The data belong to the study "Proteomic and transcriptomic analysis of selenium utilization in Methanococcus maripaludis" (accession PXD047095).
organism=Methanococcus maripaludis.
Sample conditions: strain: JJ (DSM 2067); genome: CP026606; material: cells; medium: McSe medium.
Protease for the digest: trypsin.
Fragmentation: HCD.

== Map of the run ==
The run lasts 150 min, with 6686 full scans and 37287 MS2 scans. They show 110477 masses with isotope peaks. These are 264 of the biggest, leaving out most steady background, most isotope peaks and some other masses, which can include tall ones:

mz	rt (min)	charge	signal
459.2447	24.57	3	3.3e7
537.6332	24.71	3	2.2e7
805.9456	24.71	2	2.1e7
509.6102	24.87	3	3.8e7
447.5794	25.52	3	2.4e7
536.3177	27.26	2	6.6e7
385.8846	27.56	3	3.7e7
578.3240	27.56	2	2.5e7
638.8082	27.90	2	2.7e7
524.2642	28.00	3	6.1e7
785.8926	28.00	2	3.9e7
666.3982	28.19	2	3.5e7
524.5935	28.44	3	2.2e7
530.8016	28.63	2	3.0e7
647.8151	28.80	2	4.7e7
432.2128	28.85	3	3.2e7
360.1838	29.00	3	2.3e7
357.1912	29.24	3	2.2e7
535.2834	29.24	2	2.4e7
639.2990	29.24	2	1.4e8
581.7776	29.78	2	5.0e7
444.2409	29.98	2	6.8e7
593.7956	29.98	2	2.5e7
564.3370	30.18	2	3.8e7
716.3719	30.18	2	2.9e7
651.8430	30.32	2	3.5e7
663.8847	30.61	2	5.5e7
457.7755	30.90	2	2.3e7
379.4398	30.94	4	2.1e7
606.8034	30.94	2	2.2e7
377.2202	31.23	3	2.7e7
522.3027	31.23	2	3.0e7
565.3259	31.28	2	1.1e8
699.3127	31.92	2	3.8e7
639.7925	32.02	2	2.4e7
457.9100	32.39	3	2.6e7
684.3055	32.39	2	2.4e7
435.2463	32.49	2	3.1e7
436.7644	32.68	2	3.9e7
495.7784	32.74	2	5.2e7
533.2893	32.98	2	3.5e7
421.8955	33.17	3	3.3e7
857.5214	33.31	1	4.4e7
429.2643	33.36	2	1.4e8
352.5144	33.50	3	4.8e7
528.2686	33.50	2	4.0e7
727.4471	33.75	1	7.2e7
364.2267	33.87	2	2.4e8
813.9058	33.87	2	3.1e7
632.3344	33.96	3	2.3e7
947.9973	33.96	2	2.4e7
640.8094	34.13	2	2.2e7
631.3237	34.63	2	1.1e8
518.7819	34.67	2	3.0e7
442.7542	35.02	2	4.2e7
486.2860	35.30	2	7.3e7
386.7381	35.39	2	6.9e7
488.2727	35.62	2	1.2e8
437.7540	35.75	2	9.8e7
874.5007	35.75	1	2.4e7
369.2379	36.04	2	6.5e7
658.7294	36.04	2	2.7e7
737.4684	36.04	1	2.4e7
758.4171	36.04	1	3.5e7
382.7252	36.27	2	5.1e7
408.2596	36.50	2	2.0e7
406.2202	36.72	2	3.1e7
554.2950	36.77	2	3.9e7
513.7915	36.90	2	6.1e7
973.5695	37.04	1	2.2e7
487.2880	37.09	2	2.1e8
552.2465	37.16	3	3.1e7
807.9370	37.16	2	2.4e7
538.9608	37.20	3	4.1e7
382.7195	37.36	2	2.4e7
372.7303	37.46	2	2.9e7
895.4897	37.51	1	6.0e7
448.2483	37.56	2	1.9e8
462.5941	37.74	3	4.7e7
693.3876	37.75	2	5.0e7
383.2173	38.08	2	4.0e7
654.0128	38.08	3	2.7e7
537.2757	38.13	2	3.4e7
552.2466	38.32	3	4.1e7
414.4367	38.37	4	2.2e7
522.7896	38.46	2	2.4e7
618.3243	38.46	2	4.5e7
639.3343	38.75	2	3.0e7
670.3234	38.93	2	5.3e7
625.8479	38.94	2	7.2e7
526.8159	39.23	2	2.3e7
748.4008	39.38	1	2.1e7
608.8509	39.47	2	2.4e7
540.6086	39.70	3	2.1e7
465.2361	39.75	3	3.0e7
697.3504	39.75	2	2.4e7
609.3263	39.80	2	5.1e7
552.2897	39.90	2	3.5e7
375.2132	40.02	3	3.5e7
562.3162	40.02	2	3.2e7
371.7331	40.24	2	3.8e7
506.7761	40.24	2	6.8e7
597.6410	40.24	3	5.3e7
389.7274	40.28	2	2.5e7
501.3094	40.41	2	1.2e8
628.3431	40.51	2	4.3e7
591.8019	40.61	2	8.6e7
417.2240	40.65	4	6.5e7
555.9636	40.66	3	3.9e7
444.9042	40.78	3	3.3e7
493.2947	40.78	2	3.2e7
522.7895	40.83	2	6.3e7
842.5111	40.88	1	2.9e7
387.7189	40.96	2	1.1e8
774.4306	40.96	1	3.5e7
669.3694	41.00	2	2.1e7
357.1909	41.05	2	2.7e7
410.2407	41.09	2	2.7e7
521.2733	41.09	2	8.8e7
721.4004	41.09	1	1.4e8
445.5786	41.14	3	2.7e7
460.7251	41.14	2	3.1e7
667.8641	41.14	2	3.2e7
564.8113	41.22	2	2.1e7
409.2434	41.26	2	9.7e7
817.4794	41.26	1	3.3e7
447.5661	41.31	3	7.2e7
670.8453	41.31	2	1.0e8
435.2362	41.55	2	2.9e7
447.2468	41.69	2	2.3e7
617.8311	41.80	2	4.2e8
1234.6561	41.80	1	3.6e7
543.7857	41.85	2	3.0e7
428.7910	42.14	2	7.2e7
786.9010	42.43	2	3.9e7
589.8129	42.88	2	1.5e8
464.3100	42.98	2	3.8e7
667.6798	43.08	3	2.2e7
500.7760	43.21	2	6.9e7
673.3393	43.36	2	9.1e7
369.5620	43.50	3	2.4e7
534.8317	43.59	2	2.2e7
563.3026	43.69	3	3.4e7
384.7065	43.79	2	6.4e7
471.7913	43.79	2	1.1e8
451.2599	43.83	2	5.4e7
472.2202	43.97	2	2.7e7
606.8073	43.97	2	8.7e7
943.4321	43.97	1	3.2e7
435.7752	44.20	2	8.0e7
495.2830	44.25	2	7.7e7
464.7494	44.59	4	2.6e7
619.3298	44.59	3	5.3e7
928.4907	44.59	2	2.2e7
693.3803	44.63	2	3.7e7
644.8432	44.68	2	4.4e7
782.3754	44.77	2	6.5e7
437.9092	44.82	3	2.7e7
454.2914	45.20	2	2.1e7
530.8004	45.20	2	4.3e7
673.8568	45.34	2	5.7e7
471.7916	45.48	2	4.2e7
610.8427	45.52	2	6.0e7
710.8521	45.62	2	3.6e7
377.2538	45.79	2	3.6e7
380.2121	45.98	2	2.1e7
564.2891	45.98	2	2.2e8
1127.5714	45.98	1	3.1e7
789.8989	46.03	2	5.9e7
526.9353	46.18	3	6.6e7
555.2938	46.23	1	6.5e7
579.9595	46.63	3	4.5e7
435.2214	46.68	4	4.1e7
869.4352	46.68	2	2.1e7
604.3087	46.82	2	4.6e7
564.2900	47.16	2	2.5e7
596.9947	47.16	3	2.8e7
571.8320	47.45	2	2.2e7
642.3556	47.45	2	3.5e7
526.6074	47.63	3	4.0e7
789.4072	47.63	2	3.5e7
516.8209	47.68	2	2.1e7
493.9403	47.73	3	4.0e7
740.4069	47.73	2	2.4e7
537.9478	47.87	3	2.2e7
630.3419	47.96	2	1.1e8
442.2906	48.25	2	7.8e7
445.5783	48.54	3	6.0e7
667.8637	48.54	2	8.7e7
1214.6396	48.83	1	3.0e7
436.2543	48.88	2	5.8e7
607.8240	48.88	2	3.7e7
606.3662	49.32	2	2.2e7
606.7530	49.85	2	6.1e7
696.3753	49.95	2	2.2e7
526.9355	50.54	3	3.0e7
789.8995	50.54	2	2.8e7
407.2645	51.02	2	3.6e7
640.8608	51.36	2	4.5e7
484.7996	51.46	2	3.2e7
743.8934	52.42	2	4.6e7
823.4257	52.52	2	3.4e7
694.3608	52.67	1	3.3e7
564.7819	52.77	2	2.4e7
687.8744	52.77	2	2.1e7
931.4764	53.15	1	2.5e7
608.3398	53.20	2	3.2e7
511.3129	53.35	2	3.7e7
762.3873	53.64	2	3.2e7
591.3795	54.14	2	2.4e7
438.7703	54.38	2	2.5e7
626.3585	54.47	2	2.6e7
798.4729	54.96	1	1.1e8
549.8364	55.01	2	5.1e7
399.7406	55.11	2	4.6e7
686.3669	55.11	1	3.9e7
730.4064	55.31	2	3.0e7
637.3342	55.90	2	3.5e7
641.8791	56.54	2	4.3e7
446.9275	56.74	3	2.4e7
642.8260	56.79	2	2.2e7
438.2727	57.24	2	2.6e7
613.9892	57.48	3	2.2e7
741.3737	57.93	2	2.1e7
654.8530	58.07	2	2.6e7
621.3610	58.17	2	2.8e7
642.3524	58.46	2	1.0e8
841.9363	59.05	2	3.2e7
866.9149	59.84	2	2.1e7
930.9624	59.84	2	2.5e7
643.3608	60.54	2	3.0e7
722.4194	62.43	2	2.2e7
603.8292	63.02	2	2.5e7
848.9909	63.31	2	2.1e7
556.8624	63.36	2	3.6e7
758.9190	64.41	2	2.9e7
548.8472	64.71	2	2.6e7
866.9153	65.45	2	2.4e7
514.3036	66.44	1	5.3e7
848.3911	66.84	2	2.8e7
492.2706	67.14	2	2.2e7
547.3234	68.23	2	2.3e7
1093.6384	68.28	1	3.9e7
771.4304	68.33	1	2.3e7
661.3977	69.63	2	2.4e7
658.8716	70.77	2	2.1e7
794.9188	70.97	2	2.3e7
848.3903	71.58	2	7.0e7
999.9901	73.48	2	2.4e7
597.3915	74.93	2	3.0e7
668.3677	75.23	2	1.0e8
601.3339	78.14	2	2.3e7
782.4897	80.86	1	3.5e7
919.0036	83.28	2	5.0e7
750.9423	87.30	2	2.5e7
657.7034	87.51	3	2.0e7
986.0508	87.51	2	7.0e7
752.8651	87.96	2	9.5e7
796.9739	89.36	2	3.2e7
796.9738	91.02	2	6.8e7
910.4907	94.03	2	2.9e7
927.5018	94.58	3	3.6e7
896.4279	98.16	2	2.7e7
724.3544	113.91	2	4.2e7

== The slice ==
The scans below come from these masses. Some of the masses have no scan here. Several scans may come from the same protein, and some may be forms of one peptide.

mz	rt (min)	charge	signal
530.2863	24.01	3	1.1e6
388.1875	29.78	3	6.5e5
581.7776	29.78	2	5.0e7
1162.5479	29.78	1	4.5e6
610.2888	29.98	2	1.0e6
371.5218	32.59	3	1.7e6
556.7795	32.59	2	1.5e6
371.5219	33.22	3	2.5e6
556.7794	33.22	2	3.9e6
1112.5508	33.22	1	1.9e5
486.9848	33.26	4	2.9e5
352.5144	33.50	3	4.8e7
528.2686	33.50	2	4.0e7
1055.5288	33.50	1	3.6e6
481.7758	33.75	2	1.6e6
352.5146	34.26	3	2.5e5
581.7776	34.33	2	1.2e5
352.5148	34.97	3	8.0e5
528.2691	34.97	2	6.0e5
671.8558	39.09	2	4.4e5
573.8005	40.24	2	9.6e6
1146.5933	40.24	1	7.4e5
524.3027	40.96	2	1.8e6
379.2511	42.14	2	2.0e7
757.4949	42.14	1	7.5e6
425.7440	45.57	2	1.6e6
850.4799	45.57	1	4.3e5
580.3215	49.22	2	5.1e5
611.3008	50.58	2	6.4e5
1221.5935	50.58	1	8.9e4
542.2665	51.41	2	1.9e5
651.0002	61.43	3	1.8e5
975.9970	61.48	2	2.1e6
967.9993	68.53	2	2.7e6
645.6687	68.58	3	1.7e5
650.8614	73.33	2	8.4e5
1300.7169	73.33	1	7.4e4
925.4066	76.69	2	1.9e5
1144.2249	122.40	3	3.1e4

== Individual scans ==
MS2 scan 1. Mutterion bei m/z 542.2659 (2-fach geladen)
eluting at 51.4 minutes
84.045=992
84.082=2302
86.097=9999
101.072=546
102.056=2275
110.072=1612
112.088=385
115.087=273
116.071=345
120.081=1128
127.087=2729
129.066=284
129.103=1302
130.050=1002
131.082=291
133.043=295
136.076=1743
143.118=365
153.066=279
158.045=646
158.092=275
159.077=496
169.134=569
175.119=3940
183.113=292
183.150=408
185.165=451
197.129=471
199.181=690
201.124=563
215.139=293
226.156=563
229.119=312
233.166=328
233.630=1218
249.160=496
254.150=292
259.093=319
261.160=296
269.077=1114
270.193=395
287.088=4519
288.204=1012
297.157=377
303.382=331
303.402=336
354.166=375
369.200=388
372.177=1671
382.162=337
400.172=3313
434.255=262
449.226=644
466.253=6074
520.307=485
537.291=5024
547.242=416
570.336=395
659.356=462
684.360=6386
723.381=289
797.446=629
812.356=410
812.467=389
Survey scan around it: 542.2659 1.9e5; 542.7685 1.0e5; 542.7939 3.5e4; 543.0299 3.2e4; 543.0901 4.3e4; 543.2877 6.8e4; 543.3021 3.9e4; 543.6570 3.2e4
ID: [Formyl]-EELFAPGHR (0.90)
Protein: Pyruvate ferredoxin oxidoreductase beta subunit (porD, Q9P9E4)
Matched peaks:
84.045: imm. E-H2O
86.097: imm. L/I
102.056: imm. E
110.072: imm. H
112.088: imm. R-NH3
120.081: imm. F
130.050: a1
158.045: b1
158.092: y1-NH3
175.119: y1
233.166: LF-CO internal
233.630: y4++
259.093: a2
261.160: LF internal
269.077: b2-H2O
287.088: b2
369.200: y3
372.177: a3
382.162: b3-H2O
400.172: b3
449.226: y4-NH3
466.253: y4
537.291: y5
547.242: b4
684.360: y6
797.446: y7

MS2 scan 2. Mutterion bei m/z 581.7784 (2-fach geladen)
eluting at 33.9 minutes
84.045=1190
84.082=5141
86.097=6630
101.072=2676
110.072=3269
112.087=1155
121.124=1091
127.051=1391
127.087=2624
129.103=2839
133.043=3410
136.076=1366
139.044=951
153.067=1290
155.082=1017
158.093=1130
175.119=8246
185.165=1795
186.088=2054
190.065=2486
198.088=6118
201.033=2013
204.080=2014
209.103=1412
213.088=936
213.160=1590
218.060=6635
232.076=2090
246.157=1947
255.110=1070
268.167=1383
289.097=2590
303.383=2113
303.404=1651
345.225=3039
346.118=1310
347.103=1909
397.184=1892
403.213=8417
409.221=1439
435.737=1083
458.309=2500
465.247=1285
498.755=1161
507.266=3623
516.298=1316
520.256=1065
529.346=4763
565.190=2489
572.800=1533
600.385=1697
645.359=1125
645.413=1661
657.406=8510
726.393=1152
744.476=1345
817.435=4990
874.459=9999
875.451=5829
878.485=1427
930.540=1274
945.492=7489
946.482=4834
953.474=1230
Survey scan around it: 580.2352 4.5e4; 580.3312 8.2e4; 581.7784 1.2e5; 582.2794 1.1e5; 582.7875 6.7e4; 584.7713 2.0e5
ID: GC[Carbamidomethyl]AGC[Carbamidomethyl]GAAIVAR (0.99)
Protein: Pyruvate ferredoxin oxidoreductase beta subunit (porD, Q9P9E4)
Matched peaks:
86.097: imm. L/I
112.087: imm. R-NH3
133.043: imm. C(cam)
158.093: y1-NH3
175.119: y1
185.165: IV-CO internal
190.065: a2
204.080: C[Carbamidomethyl]A-CO internal
213.160: IV internal
218.060: b2
232.076: C[Carbamidomethyl]A internal
246.157: y2
289.097: b3
345.225: y3
346.118: b4
409.221: y8++
458.309: y4
529.346: y5
600.385: y6
657.406: y7
817.435: y8
874.459: y9
945.492: y10

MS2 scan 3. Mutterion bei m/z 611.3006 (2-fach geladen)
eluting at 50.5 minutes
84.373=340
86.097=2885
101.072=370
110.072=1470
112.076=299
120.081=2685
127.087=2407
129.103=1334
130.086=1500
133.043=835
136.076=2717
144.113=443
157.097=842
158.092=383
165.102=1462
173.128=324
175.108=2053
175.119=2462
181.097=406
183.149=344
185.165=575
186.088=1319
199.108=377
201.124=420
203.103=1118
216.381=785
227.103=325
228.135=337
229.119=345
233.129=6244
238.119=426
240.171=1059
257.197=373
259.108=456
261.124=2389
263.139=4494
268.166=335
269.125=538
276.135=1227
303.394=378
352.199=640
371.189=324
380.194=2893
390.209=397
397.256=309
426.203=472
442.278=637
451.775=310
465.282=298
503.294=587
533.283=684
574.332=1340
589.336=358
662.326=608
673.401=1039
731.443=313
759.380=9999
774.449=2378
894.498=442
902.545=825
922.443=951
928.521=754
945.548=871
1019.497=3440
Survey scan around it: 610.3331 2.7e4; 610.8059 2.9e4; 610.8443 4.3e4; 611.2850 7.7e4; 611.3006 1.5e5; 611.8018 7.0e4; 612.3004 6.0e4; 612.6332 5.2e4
ID: TTPYPETAWR (0.99)
Protein: Pyruvate ferredoxin oxidoreductase beta subunit (porD, Q9P9E4)
Matched peaks:
136.076: imm. Y
158.092: y1-NH3
175.108: a2
175.119: y1
203.103: b2
371.189: y6-H2O++
380.194: y6++
533.283: y4
662.326: y5
759.380: y6
922.443: y7
1019.497: y8

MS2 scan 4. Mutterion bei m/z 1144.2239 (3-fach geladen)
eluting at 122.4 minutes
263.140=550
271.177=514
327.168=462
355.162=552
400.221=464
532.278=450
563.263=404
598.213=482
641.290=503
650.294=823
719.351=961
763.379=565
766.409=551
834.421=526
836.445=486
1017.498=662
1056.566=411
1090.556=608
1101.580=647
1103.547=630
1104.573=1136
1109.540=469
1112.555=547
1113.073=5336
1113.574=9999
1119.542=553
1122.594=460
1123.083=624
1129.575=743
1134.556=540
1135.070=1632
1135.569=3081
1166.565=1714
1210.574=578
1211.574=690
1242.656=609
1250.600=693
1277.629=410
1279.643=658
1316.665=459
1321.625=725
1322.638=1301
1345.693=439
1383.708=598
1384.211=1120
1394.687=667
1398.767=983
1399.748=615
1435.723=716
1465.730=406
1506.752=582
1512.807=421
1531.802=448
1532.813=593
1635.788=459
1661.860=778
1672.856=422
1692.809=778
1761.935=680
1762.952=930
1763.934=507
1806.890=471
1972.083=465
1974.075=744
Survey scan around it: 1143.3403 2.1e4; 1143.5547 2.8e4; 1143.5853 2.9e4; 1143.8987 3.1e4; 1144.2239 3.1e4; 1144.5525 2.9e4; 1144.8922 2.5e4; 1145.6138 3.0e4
ID: unknown

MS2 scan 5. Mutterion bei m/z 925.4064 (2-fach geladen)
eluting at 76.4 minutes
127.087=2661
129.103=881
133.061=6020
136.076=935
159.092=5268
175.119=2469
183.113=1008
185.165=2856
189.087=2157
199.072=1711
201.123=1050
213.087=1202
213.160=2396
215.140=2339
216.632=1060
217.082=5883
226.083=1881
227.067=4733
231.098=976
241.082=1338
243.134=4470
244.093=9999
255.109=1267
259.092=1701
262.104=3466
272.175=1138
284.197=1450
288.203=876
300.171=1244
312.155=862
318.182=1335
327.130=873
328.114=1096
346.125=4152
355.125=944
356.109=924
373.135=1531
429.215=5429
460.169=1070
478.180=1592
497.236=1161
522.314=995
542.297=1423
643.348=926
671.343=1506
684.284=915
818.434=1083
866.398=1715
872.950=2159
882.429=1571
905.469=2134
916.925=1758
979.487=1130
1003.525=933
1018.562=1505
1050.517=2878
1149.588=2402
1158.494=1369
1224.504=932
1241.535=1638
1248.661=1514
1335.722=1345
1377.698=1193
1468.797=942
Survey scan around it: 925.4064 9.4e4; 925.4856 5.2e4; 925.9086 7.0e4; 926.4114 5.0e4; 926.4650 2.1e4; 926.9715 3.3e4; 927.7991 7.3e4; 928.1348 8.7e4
ID: LEWLEDENETLSEEN (0.98)
Protein: DNA-directed RNA polymerase subunit Rpo7 (rpo7, A0A7J9PSI8)
Matched peaks:
133.061: y1
159.092: imm. W
215.140: a2
243.134: b2
244.093: y2-H2O
262.104: y2
328.114: SEE-H2O internal
346.125: SEE internal
373.135: y3-H2O
429.215: b3
460.169: y4-H2O
478.180: y4
542.297: b4
643.348: a5
671.343: b5
1158.494: b9
1241.535: b10-H2O

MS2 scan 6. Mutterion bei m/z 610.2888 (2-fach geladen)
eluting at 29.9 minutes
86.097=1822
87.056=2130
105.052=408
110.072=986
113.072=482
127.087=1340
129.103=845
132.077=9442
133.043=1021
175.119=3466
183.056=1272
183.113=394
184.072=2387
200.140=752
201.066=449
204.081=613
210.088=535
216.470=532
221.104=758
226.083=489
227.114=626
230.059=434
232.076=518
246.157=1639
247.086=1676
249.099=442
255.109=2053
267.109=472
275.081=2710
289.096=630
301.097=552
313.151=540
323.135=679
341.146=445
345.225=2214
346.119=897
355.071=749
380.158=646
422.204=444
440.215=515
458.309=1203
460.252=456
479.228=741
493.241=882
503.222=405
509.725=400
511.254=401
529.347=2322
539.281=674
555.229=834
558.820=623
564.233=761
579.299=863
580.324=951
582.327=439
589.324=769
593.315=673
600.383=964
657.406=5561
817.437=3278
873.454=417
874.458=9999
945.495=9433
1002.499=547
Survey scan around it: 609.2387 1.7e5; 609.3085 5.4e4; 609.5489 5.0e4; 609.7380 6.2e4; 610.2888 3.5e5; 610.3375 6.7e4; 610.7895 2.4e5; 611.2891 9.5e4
Against scan 2, this peptide measures about 57.02 Da heavier. Recurring here: scan 2's y3, y4, y5, y6, y7, y8, y9 and y10. Shifted by that mass: that scan's b2 to 275.081, b3 to 346.119.
ID: [Carbamidomethyl]-GC[Carbamidomethyl]AGC[Carbamidomethyl]GAAIVAR (0.90)
Protein: Pyruvate ferredoxin oxidoreductase beta subunit (porD, Q9P9E4)
Matched peaks:
86.097: imm. L/I
87.056: a1
133.043: imm. C(cam)
175.119: y1
204.081: C[Carbamidomethyl]A-CO internal
232.076: C[Carbamidomethyl]A internal
246.157: y2
247.086: a2
275.081: b2
289.096: C[Carbamidomethyl]AG internal
345.225: y3
346.119: b3
458.309: y4
529.347: y5
600.383: y6
657.406: y7
817.437: y8
874.458: y9
945.495: y10

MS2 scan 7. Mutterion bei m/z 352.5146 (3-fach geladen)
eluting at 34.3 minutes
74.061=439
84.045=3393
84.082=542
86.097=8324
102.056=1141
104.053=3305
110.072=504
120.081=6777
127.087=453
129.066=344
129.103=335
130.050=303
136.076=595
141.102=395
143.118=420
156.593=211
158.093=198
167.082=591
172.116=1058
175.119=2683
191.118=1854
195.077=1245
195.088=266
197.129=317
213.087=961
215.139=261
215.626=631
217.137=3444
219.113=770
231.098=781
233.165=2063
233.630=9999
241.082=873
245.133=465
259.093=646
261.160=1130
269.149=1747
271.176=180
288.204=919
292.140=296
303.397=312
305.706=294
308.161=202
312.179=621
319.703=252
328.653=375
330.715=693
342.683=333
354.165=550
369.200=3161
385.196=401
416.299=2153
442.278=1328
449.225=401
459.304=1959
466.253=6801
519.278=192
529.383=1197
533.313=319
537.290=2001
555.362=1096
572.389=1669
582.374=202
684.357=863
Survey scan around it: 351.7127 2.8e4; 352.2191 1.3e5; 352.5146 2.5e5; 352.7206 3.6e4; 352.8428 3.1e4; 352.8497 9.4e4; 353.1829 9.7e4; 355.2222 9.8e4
Against scan 1, the neutral mass is about 28.00 Da lighter. Shared peaks include that scan's y1, y3, y4, y4++, y5 and y6. Shifted by that mass: scan 1's b2 to 259.093.
ID: EELFAPGHR (0.99)
Protein: Pyruvate ferredoxin oxidoreductase beta subunit (porD, Q9P9E4)
Matched peaks:
84.045: imm. E-H2O
86.097: imm. L/I
102.056: a1
110.072: imm. H
120.081: imm. F
156.593: y2++
158.093: y1-NH3
175.119: y1
191.118: FA-CO internal
195.088: GH internal
219.113: FA internal
231.098: a2
233.165: LF-CO internal
233.630: y4++
241.082: b2-H2O
259.093: b2
261.160: LF internal
269.149: y5++
292.140: PGH internal
312.179: y2
342.683: y6++
354.165: b3-H2O
369.200: y3
449.225: y4-NH3
466.253: y4
537.290: y5
684.357: y6

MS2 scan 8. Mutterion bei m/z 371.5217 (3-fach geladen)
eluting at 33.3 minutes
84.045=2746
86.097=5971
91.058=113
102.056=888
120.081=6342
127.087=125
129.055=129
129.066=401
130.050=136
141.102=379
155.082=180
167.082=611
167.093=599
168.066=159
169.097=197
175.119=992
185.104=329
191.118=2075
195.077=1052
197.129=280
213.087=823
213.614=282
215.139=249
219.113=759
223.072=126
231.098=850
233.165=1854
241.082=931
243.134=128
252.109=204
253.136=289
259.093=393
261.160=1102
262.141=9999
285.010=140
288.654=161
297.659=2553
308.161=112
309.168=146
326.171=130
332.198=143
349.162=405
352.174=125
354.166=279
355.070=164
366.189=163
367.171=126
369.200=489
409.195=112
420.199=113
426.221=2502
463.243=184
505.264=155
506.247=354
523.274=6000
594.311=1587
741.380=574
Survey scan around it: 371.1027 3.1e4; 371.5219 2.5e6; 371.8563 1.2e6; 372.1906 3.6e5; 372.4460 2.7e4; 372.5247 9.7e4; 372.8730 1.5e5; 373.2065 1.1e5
Relative to scan 7, the neutral mass is about 57.02 Da heavier. The peaks in common include that scan's b2 and y1. Shifted by that mass, divided by the ion's charge: scan 7's y2 to 369.200, y2++ to 185.104, y3 to 426.221, y4 to 523.274, y4++ to 262.141.
ID: EELFAPGH[Carbamidomethyl]R (0.90)
Protein: Pyruvate ferredoxin oxidoreductase beta subunit (porD, Q9P9E4)
Matched peaks:
84.045: imm. E-H2O
86.097: imm. L/I
102.056: a1
120.081: imm. F
127.087: PG-CO internal
141.102: AP-CO internal
155.082: PG internal
169.097: AP internal
175.119: y1
185.104: y2++
191.118: FA-CO internal
213.614: y3++
215.139: EL-CO internal
219.113: FA internal
231.098: a2
233.165: LF-CO internal
241.082: b2-H2O
243.134: EL internal
252.109: GH[Carbamidomethyl] internal
259.093: b2
261.160: LF internal
262.141: y4++
297.659: y5++
332.198: LFA internal
349.162: PGH[Carbamidomethyl] internal
352.174: y2-NH3
354.166: b3-H2O
369.200: y2
409.195: y3-NH3
420.199: APGH[Carbamidomethyl] internal
426.221: y3
505.264: y4-H2O
506.247: y4-NH3
523.274: y4
594.311: y5
741.380: y6

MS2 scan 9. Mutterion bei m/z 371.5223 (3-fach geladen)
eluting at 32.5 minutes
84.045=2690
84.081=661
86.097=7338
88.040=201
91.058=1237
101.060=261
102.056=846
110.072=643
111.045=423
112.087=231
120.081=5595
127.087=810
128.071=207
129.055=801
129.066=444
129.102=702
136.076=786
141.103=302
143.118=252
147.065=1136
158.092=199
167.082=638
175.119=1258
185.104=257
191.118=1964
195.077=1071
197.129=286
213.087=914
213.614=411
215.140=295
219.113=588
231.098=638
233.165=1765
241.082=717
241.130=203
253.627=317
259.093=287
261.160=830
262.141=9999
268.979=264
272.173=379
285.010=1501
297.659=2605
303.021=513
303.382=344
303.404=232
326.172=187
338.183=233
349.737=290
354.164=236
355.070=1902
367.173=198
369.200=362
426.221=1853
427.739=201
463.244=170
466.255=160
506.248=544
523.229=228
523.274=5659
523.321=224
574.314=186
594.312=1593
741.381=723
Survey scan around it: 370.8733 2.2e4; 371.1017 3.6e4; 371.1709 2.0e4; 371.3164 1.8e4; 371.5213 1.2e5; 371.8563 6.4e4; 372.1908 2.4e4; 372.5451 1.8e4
Same precursor as scan 8. The peaks in common include scan 8's y2++, y3, y3++, y4, y4++, y5, y5++ and y6.
ID: EELFAPGH[Carbamidomethyl]R (0.90)
Protein: Pyruvate ferredoxin oxidoreductase beta subunit (porD, Q9P9E4)
Matched peaks:
84.045: imm. E-H2O
86.097: imm. L/I
102.056: a1
110.072: imm. H
112.087: imm. R-NH3
120.081: imm. F
158.092: y1-NH3
175.119: y1
185.104: y2++
191.118: FA-CO internal
213.614: y3++
219.113: FA internal
231.098: a2
233.165: LF-CO internal
241.082: b2-H2O
253.627: y4-NH3++
259.093: b2
261.160: LF internal
262.141: y4++
297.659: y5++
354.164: b3-H2O
369.200: y2
426.221: y3
427.739: y7++
506.248: y4-NH3
523.274: y4
594.312: y5
741.381: y6

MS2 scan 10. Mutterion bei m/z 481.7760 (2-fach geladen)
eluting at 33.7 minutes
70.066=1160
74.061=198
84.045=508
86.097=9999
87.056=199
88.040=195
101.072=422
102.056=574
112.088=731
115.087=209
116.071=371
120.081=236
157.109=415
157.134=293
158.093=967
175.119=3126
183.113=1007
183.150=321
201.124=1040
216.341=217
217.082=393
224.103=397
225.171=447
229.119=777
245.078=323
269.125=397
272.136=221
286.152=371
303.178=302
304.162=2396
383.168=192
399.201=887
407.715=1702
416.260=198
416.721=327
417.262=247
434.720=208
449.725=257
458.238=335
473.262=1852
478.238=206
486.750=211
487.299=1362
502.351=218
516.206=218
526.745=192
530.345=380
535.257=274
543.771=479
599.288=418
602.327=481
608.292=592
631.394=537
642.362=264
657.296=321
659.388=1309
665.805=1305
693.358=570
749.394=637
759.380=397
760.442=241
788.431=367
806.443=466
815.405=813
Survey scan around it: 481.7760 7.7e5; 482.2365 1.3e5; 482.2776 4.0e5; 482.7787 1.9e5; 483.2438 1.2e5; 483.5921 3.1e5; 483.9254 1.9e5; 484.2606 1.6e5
ID: RIFIEER (0.99)
Protein: Indolepyruvate oxidoreductase subunit IorA (HNP86_001008, A0A7J9NU83)
Matched peaks:
84.045: imm. E-H2O
86.097: imm. L/I
102.056: imm. E
112.088: imm. R-NH3
120.081: imm. F
157.109: y1-H2O
158.093: y1-NH3
175.119: y1
286.152: y2-H2O
304.162: y2
417.262: b3
473.262: parent-NH3++
502.351: a4
530.345: b4
631.394: a5
642.362: b5-NH3
659.388: b5
693.358: y5
788.431: b6
806.443: y6

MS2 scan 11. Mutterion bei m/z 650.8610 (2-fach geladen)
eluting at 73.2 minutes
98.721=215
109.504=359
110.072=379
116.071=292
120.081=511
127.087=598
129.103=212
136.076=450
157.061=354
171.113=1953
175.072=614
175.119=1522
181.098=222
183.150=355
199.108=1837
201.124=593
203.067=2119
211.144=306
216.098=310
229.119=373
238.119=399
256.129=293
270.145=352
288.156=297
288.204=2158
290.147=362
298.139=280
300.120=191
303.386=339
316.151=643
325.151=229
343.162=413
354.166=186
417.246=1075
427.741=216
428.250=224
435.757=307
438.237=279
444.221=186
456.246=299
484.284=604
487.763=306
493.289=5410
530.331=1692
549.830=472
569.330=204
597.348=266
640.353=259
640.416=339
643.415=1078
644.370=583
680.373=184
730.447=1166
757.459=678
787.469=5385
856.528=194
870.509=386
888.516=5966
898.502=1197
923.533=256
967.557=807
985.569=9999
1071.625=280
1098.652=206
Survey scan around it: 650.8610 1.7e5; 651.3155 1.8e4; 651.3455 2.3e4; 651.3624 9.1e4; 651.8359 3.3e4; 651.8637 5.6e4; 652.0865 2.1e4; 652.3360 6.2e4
ID: SDLPTGSLIELR (0.99)
Protein: Glyoxylase-like metal-dependent hydrolase (Beta-lactamase superfamily II) (HNP85_001553, A0A7J9NME8)
Matched peaks:
171.113: PT-CO internal
175.072: a2
175.119: y1
181.098: PT-H2O internal
183.150: LP-CO internal
199.108: PT internal
201.124: SL internal
203.067: b2
211.144: LP internal
229.119: DL internal
238.119: PTG-H2O internal
256.129: PTG internal
288.156: a3
288.204: y2
298.139: b3-H2O
316.151: b3
343.162: PTGS internal
417.246: y3
435.757: y8-H2O++
456.246: PTGSL internal
484.284: y9-H2O++
493.289: y9++
530.331: y4
549.830: y10++
569.330: PTGSLI internal
643.415: y5
730.447: y6
787.469: y7
870.509: y8-H2O
888.516: y8
967.557: y9-H2O
985.569: y9
1098.652: y10

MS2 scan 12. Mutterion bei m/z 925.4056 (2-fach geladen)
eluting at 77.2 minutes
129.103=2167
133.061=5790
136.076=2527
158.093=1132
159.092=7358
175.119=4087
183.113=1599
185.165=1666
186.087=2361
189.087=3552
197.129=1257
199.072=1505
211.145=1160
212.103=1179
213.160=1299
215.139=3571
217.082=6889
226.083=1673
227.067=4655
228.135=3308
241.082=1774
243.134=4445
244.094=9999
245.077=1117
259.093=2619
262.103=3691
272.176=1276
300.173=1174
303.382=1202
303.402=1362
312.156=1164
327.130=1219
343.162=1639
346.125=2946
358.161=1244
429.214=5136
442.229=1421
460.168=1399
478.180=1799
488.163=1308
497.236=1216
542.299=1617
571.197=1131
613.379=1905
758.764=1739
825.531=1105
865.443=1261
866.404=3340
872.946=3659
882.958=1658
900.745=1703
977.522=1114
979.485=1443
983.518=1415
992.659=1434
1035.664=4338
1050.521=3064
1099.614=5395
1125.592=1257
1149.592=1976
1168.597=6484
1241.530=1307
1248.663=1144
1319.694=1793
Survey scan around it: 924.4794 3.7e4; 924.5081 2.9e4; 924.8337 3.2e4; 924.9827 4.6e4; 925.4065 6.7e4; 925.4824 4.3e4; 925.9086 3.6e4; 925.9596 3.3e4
Same precursor as scan 5. Shared peaks include scan 5's b2, b3, b4, y1, y2 and y4.
ID: LEWLEDENETLSEEN (0.80); or LEWLEEENETVSEEN (0.10)
Protein: DNA-directed RNA polymerase subunit Rpo7 (rpo7, A0A7J9PSI8), if the peptide is right
Matched peaks (top candidate):
133.061: y1
159.092: imm. W
215.139: a2
243.134: b2
244.094: y2-H2O
245.077: y2-NH3
262.103: y2
346.125: SEE internal
358.161: LED internal
429.214: b3
460.168: y4-H2O
478.180: y4
488.163: EDEN internal
542.299: b4
1241.530: b10-H2O

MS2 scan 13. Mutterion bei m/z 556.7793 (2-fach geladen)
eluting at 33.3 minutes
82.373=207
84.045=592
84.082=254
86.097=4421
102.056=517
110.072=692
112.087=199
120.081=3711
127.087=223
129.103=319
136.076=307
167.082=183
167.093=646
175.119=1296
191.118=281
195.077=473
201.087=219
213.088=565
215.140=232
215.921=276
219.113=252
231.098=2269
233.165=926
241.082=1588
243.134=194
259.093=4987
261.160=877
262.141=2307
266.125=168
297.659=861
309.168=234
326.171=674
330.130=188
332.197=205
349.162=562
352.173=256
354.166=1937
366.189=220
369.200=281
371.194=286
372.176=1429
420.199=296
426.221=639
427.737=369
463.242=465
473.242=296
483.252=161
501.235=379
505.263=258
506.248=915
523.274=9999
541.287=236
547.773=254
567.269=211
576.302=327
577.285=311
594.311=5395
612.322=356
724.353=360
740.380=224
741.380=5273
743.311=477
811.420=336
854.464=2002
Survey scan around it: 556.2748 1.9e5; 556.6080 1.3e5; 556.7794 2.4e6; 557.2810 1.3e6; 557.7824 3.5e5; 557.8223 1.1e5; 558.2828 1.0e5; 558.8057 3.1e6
Same neutral mass as scan 8, at another charge and at about the same time. Recurring here: that scan's y1, y2, y3, y4, y4++, y5, y5++ and y6.
ID: EELFAPGH[Carbamidomethyl]R (0.90)
Protein: Pyruvate ferredoxin oxidoreductase beta subunit (porD, Q9P9E4)
Matched peaks:
84.045: imm. E-H2O
86.097: imm. L/I
102.056: a1
110.072: imm. H
112.087: imm. R-NH3
120.081: imm. F
175.119: y1
191.118: FA-CO internal
215.140: EL-CO internal
219.113: FA internal
231.098: a2
233.165: LF-CO internal
241.082: b2-H2O
243.134: EL internal
259.093: b2
261.160: LF internal
262.141: y4++
297.659: y5++
332.197: LFA internal
349.162: PGH[Carbamidomethyl] internal
352.173: y2-NH3
354.166: b3-H2O
369.200: y2
371.194: y6++
372.176: b3
420.199: APGH[Carbamidomethyl] internal
426.221: y3
427.737: y7++
483.252: y8-H2O++
501.235: b4-H2O
505.263: y4-H2O
506.248: y4-NH3
523.274: y4
547.773: parent-H2O++
577.285: y5-NH3
594.311: y5
724.353: y6-NH3
741.380: y6
854.464: y7

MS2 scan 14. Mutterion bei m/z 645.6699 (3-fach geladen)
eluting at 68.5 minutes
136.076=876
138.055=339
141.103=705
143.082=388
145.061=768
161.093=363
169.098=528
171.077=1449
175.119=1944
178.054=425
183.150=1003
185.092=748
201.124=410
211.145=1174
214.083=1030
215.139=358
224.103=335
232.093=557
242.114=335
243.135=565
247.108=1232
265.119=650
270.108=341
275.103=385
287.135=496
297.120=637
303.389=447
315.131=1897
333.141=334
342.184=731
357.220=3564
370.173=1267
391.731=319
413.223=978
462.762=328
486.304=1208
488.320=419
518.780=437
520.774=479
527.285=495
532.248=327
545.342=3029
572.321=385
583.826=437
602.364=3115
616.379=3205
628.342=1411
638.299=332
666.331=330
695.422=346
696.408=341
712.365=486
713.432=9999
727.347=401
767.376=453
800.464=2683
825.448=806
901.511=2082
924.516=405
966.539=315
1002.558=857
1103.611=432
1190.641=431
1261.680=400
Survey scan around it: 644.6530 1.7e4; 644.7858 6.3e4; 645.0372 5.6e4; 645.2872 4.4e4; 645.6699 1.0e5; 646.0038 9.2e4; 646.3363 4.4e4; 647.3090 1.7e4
ID: SGSTPLMASTTTSPAGSLIR (0.99)
Protein: Pyruvate ferredoxin oxidoreductase beta subunit (porD, Q9P9E4)
Matched peaks:
141.103: PA-CO internal
145.061: b2
169.098: PA internal
175.119: y1
183.150: PL-CO internal
185.092: SP internal
201.124: SL internal
211.145: PL internal
214.083: b3-H2O
232.093: b3
315.131: b4-H2O
333.141: b4
342.184: PLM internal
357.220: y7++
391.731: y8-H2O++
413.223: PLMA internal
488.320: y4
545.342: y5
616.379: y6
695.422: y7-H2O
696.408: y7-NH3
713.432: y7
727.347: b8-H2O
800.464: y8
901.511: y9
1002.558: y10
1103.611: y11
1190.641: y12
1261.680: y13

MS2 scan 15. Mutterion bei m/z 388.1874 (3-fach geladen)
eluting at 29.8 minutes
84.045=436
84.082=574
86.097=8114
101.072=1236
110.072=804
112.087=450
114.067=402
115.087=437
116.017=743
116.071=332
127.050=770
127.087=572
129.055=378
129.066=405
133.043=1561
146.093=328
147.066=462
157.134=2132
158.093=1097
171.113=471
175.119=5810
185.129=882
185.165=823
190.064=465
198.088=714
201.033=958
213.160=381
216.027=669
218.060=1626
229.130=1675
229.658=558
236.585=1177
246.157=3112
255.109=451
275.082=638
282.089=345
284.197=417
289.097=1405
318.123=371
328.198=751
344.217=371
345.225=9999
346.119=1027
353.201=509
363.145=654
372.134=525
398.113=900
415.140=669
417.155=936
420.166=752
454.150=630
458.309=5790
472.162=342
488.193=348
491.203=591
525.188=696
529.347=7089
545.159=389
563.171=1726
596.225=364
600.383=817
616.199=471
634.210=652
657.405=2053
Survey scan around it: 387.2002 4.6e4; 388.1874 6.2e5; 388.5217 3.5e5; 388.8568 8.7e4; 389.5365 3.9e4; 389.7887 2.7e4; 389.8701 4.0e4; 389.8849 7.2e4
The same neutral mass as scan 2, in a different charge state, but 4 min earlier. The peaks in common include scan 2's b4, y1, y2, y3, y4, y5, y6 and y7.
ID: GC[Carbamidomethyl]AGC[Carbamidomethyl]GAAIVAR (0.99)
Protein: Pyruvate ferredoxin oxidoreductase beta subunit (porD, Q9P9E4)
Matched peaks:
86.097: imm. L/I
101.072: AG-CO internal
112.087: imm. R-NH3
129.066: AG internal
133.043: imm. C(cam)
157.134: AI-CO internal
158.093: y1-NH3
171.113: VA internal
175.119: y1
185.129: AI internal
185.165: IV-CO internal
190.064: a2
213.160: IV internal
218.060: b2
229.130: y2-NH3
229.658: y4++
246.157: y2
275.082: GC[Carbamidomethyl]G internal
284.197: AIV internal
289.097: b3
318.123: a4
328.198: y3-NH3
345.225: y3
346.119: b4
458.309: y4
529.347: y5
545.159: b6-H2O
563.171: b6
600.383: y6
616.199: b7-H2O
634.210: b7
657.405: y7

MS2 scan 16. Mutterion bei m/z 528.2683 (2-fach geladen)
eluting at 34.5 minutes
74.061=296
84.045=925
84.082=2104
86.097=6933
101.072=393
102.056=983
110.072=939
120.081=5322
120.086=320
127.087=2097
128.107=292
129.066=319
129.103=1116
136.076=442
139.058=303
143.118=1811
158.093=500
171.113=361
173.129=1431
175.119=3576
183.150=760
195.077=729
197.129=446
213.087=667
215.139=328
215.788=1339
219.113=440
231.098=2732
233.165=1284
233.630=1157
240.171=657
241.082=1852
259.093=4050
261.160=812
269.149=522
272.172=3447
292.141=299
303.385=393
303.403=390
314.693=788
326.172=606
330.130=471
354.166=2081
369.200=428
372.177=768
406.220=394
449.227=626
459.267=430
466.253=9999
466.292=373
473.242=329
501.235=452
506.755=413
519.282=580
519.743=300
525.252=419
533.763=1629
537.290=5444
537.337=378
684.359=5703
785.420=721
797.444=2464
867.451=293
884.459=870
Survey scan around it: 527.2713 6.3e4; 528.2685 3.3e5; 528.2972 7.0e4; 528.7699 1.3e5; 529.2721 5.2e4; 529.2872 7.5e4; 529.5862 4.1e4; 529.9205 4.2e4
Same neutral mass as scan 7, in a different charge state and at about the same time. The peaks in common include that scan's b2, y1, y3, y4, y4++, y5, y5++ and y6.
ID: EELFAPGHR (0.99)
Protein: Pyruvate ferredoxin oxidoreductase beta subunit (porD, Q9P9E4)
Matched peaks:
84.045: imm. E-H2O
86.097: imm. L/I
102.056: a1
110.072: imm. H
120.081: imm. F
158.093: y1-NH3
175.119: y1
219.113: FA internal
231.098: a2
233.165: LF-CO internal
233.630: y4++
241.082: b2-H2O
259.093: b2
261.160: LF internal
269.149: y5++
292.141: PGH internal
354.166: b3-H2O
369.200: y3
372.177: b3
449.227: y4-NH3
466.253: y4
501.235: b4-H2O
537.290: y5
684.359: y6
797.444: y7

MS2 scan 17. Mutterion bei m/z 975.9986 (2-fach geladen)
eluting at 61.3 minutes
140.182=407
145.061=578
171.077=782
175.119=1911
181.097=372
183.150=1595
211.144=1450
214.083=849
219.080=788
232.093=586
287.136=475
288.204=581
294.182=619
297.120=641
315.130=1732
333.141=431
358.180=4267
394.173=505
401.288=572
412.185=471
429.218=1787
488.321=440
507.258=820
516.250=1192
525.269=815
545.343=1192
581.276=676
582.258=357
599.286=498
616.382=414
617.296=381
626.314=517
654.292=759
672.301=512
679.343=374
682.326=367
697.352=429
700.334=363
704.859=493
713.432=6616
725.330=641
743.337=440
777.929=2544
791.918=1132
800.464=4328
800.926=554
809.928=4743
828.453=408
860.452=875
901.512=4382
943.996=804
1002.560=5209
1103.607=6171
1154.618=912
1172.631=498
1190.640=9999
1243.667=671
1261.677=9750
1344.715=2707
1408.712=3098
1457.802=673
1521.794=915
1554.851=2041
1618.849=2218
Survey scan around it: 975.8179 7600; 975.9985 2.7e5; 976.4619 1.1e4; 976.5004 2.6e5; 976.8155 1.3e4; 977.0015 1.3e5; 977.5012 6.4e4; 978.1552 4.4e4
Against scan 14, the neutral mass is about 15.99 Da heavier. Recurring here: that scan's y6, y7, y8, y9, y10, y11, y12 and y13.
ID: SGSTPLM[Oxidation]ASTTTSPAGSLIR (0.99)
Protein: Pyruvate ferredoxin oxidoreductase beta subunit (porD, Q9P9E4)
Matched peaks:
145.061: b2
175.119: y1
183.150: PL-CO internal
211.144: PL internal
214.083: b3-H2O
219.080: M[Oxidation]A internal
232.093: b3
288.204: y2
315.130: b4-H2O
333.141: b4
358.180: PLM[Oxidation] internal
401.288: y3
412.185: b5-H2O
429.218: PLM[Oxidation]A internal
488.321: y4
516.250: PLM[Oxidation]AS internal
525.269: b6-H2O
545.343: y5
616.382: y6
617.296: PLM[Oxidation]AST internal
626.314: b7-CH4SO
672.301: b7-H2O
697.352: b8-CH4SO
704.859: y14++
713.432: y7
743.337: b8-H2O
777.929: y16-CH4SO++
800.464: y8
800.926: y16-H2O++
809.928: y16++
828.453: y17-CH4SO++
860.452: y17++
901.512: y9
943.996: parent-CH4SO++
1002.560: y10
1103.607: y11
1172.631: y12-H2O
1190.640: y12
1243.667: y13-H2O
1261.677: y13
1344.715: y14-CH4SO
1408.712: y14
1457.802: y15-CH4SO
1521.794: y15
1554.851: y16-CH4SO
1618.849: y16

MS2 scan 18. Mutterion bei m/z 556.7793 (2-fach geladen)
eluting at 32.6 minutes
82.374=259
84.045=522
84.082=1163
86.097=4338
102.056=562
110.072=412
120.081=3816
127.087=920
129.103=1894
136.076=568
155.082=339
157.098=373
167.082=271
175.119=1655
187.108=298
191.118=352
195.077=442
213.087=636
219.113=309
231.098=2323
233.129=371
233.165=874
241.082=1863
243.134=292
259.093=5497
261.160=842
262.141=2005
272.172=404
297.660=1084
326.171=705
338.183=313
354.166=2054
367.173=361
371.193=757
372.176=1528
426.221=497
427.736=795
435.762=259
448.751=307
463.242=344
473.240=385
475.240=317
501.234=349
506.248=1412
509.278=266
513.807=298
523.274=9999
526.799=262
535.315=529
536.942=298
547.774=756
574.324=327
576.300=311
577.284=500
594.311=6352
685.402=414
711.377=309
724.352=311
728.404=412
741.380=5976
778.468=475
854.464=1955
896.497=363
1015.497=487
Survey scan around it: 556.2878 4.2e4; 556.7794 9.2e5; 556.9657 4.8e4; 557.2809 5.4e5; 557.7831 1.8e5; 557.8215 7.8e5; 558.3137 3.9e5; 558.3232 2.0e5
Same precursor as scan 13. The peaks in common include scan 13's y4, y4++, y5, y5++, y6, y6++, y7 and y7++.
ID: EELFAPGH[Carbamidomethyl]R (0.75); or anything else (0.25)
Protein: Pyruvate ferredoxin oxidoreductase beta subunit (porD, Q9P9E4), if the peptide is right
Matched peaks:
84.045: imm. E-H2O
86.097: imm. L/I
102.056: a1
110.072: imm. H
120.081: imm. F
127.087: PG-CO internal
155.082: PG internal
175.119: y1
191.118: FA-CO internal
219.113: FA internal
231.098: a2
233.165: LF-CO internal
241.082: b2-H2O
243.134: EL internal
259.093: b2
261.160: LF internal
262.141: y4++
297.660: y5++
354.166: b3-H2O
371.193: y6++
372.176: b3
426.221: y3
427.736: y7++
501.234: b4-H2O
506.248: y4-NH3
523.274: y4
547.774: parent-H2O++
577.284: y5-NH3
594.311: y5
724.352: y6-NH3
741.380: y6
854.464: y7

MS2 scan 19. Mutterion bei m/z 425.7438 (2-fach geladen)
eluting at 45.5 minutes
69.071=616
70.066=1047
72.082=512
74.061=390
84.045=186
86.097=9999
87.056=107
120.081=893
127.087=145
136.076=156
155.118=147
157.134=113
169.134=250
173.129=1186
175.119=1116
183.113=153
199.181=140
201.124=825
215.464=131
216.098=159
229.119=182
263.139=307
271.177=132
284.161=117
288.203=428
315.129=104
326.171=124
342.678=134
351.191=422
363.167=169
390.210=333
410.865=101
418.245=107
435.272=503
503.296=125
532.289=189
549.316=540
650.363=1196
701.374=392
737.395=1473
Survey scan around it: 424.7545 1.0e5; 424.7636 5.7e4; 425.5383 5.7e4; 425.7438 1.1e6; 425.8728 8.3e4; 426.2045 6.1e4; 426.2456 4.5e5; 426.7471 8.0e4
ID: ISTNFIR (0.99)
Protein: Iron-sulfur flavoprotein (HNP94_000938, A0A2L1C8I7)
Matched peaks:
74.061: imm. T
86.097: imm. L/I
87.056: imm. N
120.081: imm. F
173.129: a2
175.119: y1
183.113: b2-H2O
201.124: b2
216.098: TN internal
271.177: y2-NH3
284.161: b3-H2O
288.203: y2
363.167: TNF internal
418.245: y3-NH3
435.272: y3
532.289: y4-NH3
549.316: y4
650.363: y5
737.395: y6

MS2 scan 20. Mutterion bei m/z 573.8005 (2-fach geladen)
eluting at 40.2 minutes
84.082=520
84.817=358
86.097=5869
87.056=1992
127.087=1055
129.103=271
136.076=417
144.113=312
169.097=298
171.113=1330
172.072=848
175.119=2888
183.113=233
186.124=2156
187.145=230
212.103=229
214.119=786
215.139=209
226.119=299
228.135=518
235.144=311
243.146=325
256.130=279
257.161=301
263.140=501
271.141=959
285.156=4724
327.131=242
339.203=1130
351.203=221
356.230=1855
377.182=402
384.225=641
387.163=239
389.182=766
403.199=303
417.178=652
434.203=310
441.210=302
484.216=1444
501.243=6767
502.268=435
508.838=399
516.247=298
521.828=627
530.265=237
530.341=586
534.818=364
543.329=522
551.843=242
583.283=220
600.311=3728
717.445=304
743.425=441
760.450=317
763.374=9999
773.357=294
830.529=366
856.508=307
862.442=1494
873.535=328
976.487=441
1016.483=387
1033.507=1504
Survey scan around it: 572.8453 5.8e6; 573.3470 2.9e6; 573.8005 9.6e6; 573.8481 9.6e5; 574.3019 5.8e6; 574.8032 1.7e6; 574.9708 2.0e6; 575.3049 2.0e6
ID: IGNVYVPNDR (0.99)
Protein: Probable deoxyhypusine synthase (dys, A0A7J9S195)
Matched peaks:
86.097: imm. L/I
87.056: imm. N
136.076: imm. Y
171.113: b2
172.072: GN internal
175.119: y1
186.124: NV-CO internal
212.103: PN internal
214.119: NV internal
235.144: VY-CO internal
257.161: a3
263.140: VY internal
271.141: GNV internal
285.156: b3
327.131: PND internal
356.230: a4
377.182: NVY internal
384.225: b4
387.163: y3-NH3
434.203: GNVY internal
484.216: y4-NH3
501.243: y4
530.265: b5-NH3
583.283: y5-NH3
600.311: y5
763.374: y6
862.442: y7
976.487: y8
1016.483: y9-NH3
1033.507: y9

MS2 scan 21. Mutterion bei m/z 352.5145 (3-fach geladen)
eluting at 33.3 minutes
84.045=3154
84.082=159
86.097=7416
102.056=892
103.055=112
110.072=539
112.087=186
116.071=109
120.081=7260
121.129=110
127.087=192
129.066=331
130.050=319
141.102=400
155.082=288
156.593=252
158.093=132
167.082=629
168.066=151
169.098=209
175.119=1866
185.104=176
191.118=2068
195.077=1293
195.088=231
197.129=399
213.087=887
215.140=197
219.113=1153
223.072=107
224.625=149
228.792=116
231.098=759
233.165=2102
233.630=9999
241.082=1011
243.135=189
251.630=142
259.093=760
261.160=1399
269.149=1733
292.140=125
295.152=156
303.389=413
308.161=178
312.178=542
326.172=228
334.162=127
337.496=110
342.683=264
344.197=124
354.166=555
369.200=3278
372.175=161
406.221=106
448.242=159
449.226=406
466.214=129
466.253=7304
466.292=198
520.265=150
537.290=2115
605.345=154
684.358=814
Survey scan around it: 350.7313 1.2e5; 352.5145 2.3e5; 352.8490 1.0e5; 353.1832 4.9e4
Same precursor as scan 7. Shared peaks include that scan's y2++, y3, y4, y4++, y5, y5++, y6 and y6++.
ID: EELFAPGHR (0.99)
Protein: Pyruvate ferredoxin oxidoreductase beta subunit (porD, Q9P9E4)
Matched peaks:
84.045: imm. E-H2O
86.097: imm. L/I
102.056: a1
110.072: imm. H
112.087: imm. R-NH3
120.081: imm. F
127.087: PG-CO internal
141.102: AP-CO internal
155.082: PG internal
156.593: y2++
158.093: y1-NH3
169.098: AP internal
175.119: y1
185.104: y3++
191.118: FA-CO internal
195.088: GH internal
215.140: EL-CO internal
219.113: FA internal
228.792: y6+++
231.098: a2
233.165: LF-CO internal
233.630: y4++
241.082: b2-H2O
243.135: EL internal
259.093: b2
261.160: LF internal
269.149: y5++
292.140: PGH internal
295.152: y2-NH3
312.178: y2
342.683: y6++
354.166: b3-H2O
369.200: y3
372.175: b3
448.242: y4-H2O
449.226: y4-NH3
466.253: y4
520.265: y5-NH3
537.290: y5
684.358: y6

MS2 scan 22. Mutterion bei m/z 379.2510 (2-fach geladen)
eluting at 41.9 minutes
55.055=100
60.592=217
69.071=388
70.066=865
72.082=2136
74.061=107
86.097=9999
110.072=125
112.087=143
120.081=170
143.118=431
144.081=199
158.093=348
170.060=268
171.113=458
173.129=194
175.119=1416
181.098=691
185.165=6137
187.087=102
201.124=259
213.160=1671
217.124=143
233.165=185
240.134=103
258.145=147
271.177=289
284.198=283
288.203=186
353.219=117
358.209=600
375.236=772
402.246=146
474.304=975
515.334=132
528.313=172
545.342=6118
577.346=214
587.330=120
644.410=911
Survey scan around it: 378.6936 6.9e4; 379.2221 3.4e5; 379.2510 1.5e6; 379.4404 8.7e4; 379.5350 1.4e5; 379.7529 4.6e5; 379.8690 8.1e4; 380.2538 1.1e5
ID: IVAVSLR (0.99)
Protein: DNA-directed RNA polymerase subunit Rpo7 (rpo7, A0A7J9PSI8)
Matched peaks:
72.082: imm. V
86.097: imm. L/I
112.087: imm. R-NH3
143.118: VA-CO internal
158.093: y1-NH3
171.113: VA internal
173.129: SL-CO internal
175.119: y1
185.165: a2
201.124: SL internal
213.160: b2
240.134: AVS-H2O internal
258.145: AVS internal
271.177: y2-NH3
284.198: b3
288.203: y2
358.209: y3-NH3
375.236: y3
474.304: y4
528.313: y5-NH3
545.342: y5
644.410: y6

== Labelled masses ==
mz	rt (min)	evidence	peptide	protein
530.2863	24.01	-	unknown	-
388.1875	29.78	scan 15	GC[Carbamidomethyl]AGC[Carbamidomethyl]GAAIVAR	porD
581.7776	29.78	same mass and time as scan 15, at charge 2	GC[Carbamidomethyl]AGC[Carbamidomethyl]GAAIVAR	porD
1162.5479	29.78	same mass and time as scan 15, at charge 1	GC[Carbamidomethyl]AGC[Carbamidomethyl]GAAIVAR	porD
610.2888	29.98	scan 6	[Carbamidomethyl]-GC[Carbamidomethyl]AGC[Carbamidomethyl]GAAIVAR	porD
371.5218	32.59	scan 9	EELFAPGH[Carbamidomethyl]R	porD
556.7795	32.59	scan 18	EELFAPGH[Carbamidomethyl]R (uncertain)	porD, if the peptide is right
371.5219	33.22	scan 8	EELFAPGH[Carbamidomethyl]R	porD
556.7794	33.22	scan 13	EELFAPGH[Carbamidomethyl]R	porD
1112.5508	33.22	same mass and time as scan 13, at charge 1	EELFAPGH[Carbamidomethyl]R	porD
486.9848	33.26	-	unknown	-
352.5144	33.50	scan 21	EELFAPGHR	porD
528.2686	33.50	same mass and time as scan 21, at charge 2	EELFAPGHR	porD
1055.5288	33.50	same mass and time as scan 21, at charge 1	EELFAPGHR	porD
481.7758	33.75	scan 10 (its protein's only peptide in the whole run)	RIFIEER	Indolepyruvate oxidoreductase subunit IorA (A0A7J9NU83) (rests on one peptide)
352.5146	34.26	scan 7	EELFAPGHR	porD
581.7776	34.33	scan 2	GC[Carbamidomethyl]AGC[Carbamidomethyl]GAAIVAR	porD
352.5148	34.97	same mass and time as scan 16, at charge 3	EELFAPGHR	porD
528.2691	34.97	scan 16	EELFAPGHR	porD
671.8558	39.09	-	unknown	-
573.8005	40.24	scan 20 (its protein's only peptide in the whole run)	IGNVYVPNDR	dys (rests on one peptide)
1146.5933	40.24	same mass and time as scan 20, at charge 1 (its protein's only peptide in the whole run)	IGNVYVPNDR	dys (rests on one peptide)
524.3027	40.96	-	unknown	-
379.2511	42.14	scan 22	IVAVSLR	rpo7
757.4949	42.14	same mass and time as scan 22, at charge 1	IVAVSLR	rpo7
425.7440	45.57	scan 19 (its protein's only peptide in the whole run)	ISTNFIR	Iron-sulfur flavoprotein (A0A2L1C8I7) (rests on one peptide)
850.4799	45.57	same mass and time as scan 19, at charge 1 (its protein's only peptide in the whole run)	ISTNFIR	Iron-sulfur flavoprotein (A0A2L1C8I7) (rests on one peptide)
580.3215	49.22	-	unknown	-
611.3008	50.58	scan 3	TTPYPETAWR	porD
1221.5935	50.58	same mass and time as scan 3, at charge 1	TTPYPETAWR	porD
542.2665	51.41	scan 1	[Formyl]-EELFAPGHR	porD
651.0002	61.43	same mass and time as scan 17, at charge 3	SGSTPLM[Oxidation]ASTTTSPAGSLIR	porD
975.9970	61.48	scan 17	SGSTPLM[Oxidation]ASTTTSPAGSLIR	porD
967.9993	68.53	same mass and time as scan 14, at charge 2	SGSTPLMASTTTSPAGSLIR	porD
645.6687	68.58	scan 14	SGSTPLMASTTTSPAGSLIR	porD
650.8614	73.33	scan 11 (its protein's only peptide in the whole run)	SDLPTGSLIELR	Glyoxylase-like metal-dependent hydrolase (Beta-lactamase superfamily II) (A0A7J9NME8) (rests on one peptide)
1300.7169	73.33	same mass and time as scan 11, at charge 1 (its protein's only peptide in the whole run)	SDLPTGSLIELR	Glyoxylase-like metal-dependent hydrolase (Beta-lactamase superfamily II) (A0A7J9NME8) (rests on one peptide)
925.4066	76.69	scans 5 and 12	LEWLEDENETLSEEN	rpo7
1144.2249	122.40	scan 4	unknown	-

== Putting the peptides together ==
- Scans 1, 2, 3, 6, 7, 8, 9, 13, 14, 15, 16, 17 and 21: 4 peptides of Pyruvate ferredoxin oxidoreductase beta subunit (porD, Q9P9E4). These scans cover residues 9-29, 52-61 and 145-164 of its 298 residues. Scan 18 may belong here too.
- Scans 5 and 22: 2 peptides of DNA-directed RNA polymerase subunit Rpo7 (rpo7, A0A7J9PSI8). These scans cover residues 146-152 and 173-187 of its 187 residues. Scan 12 may belong here too.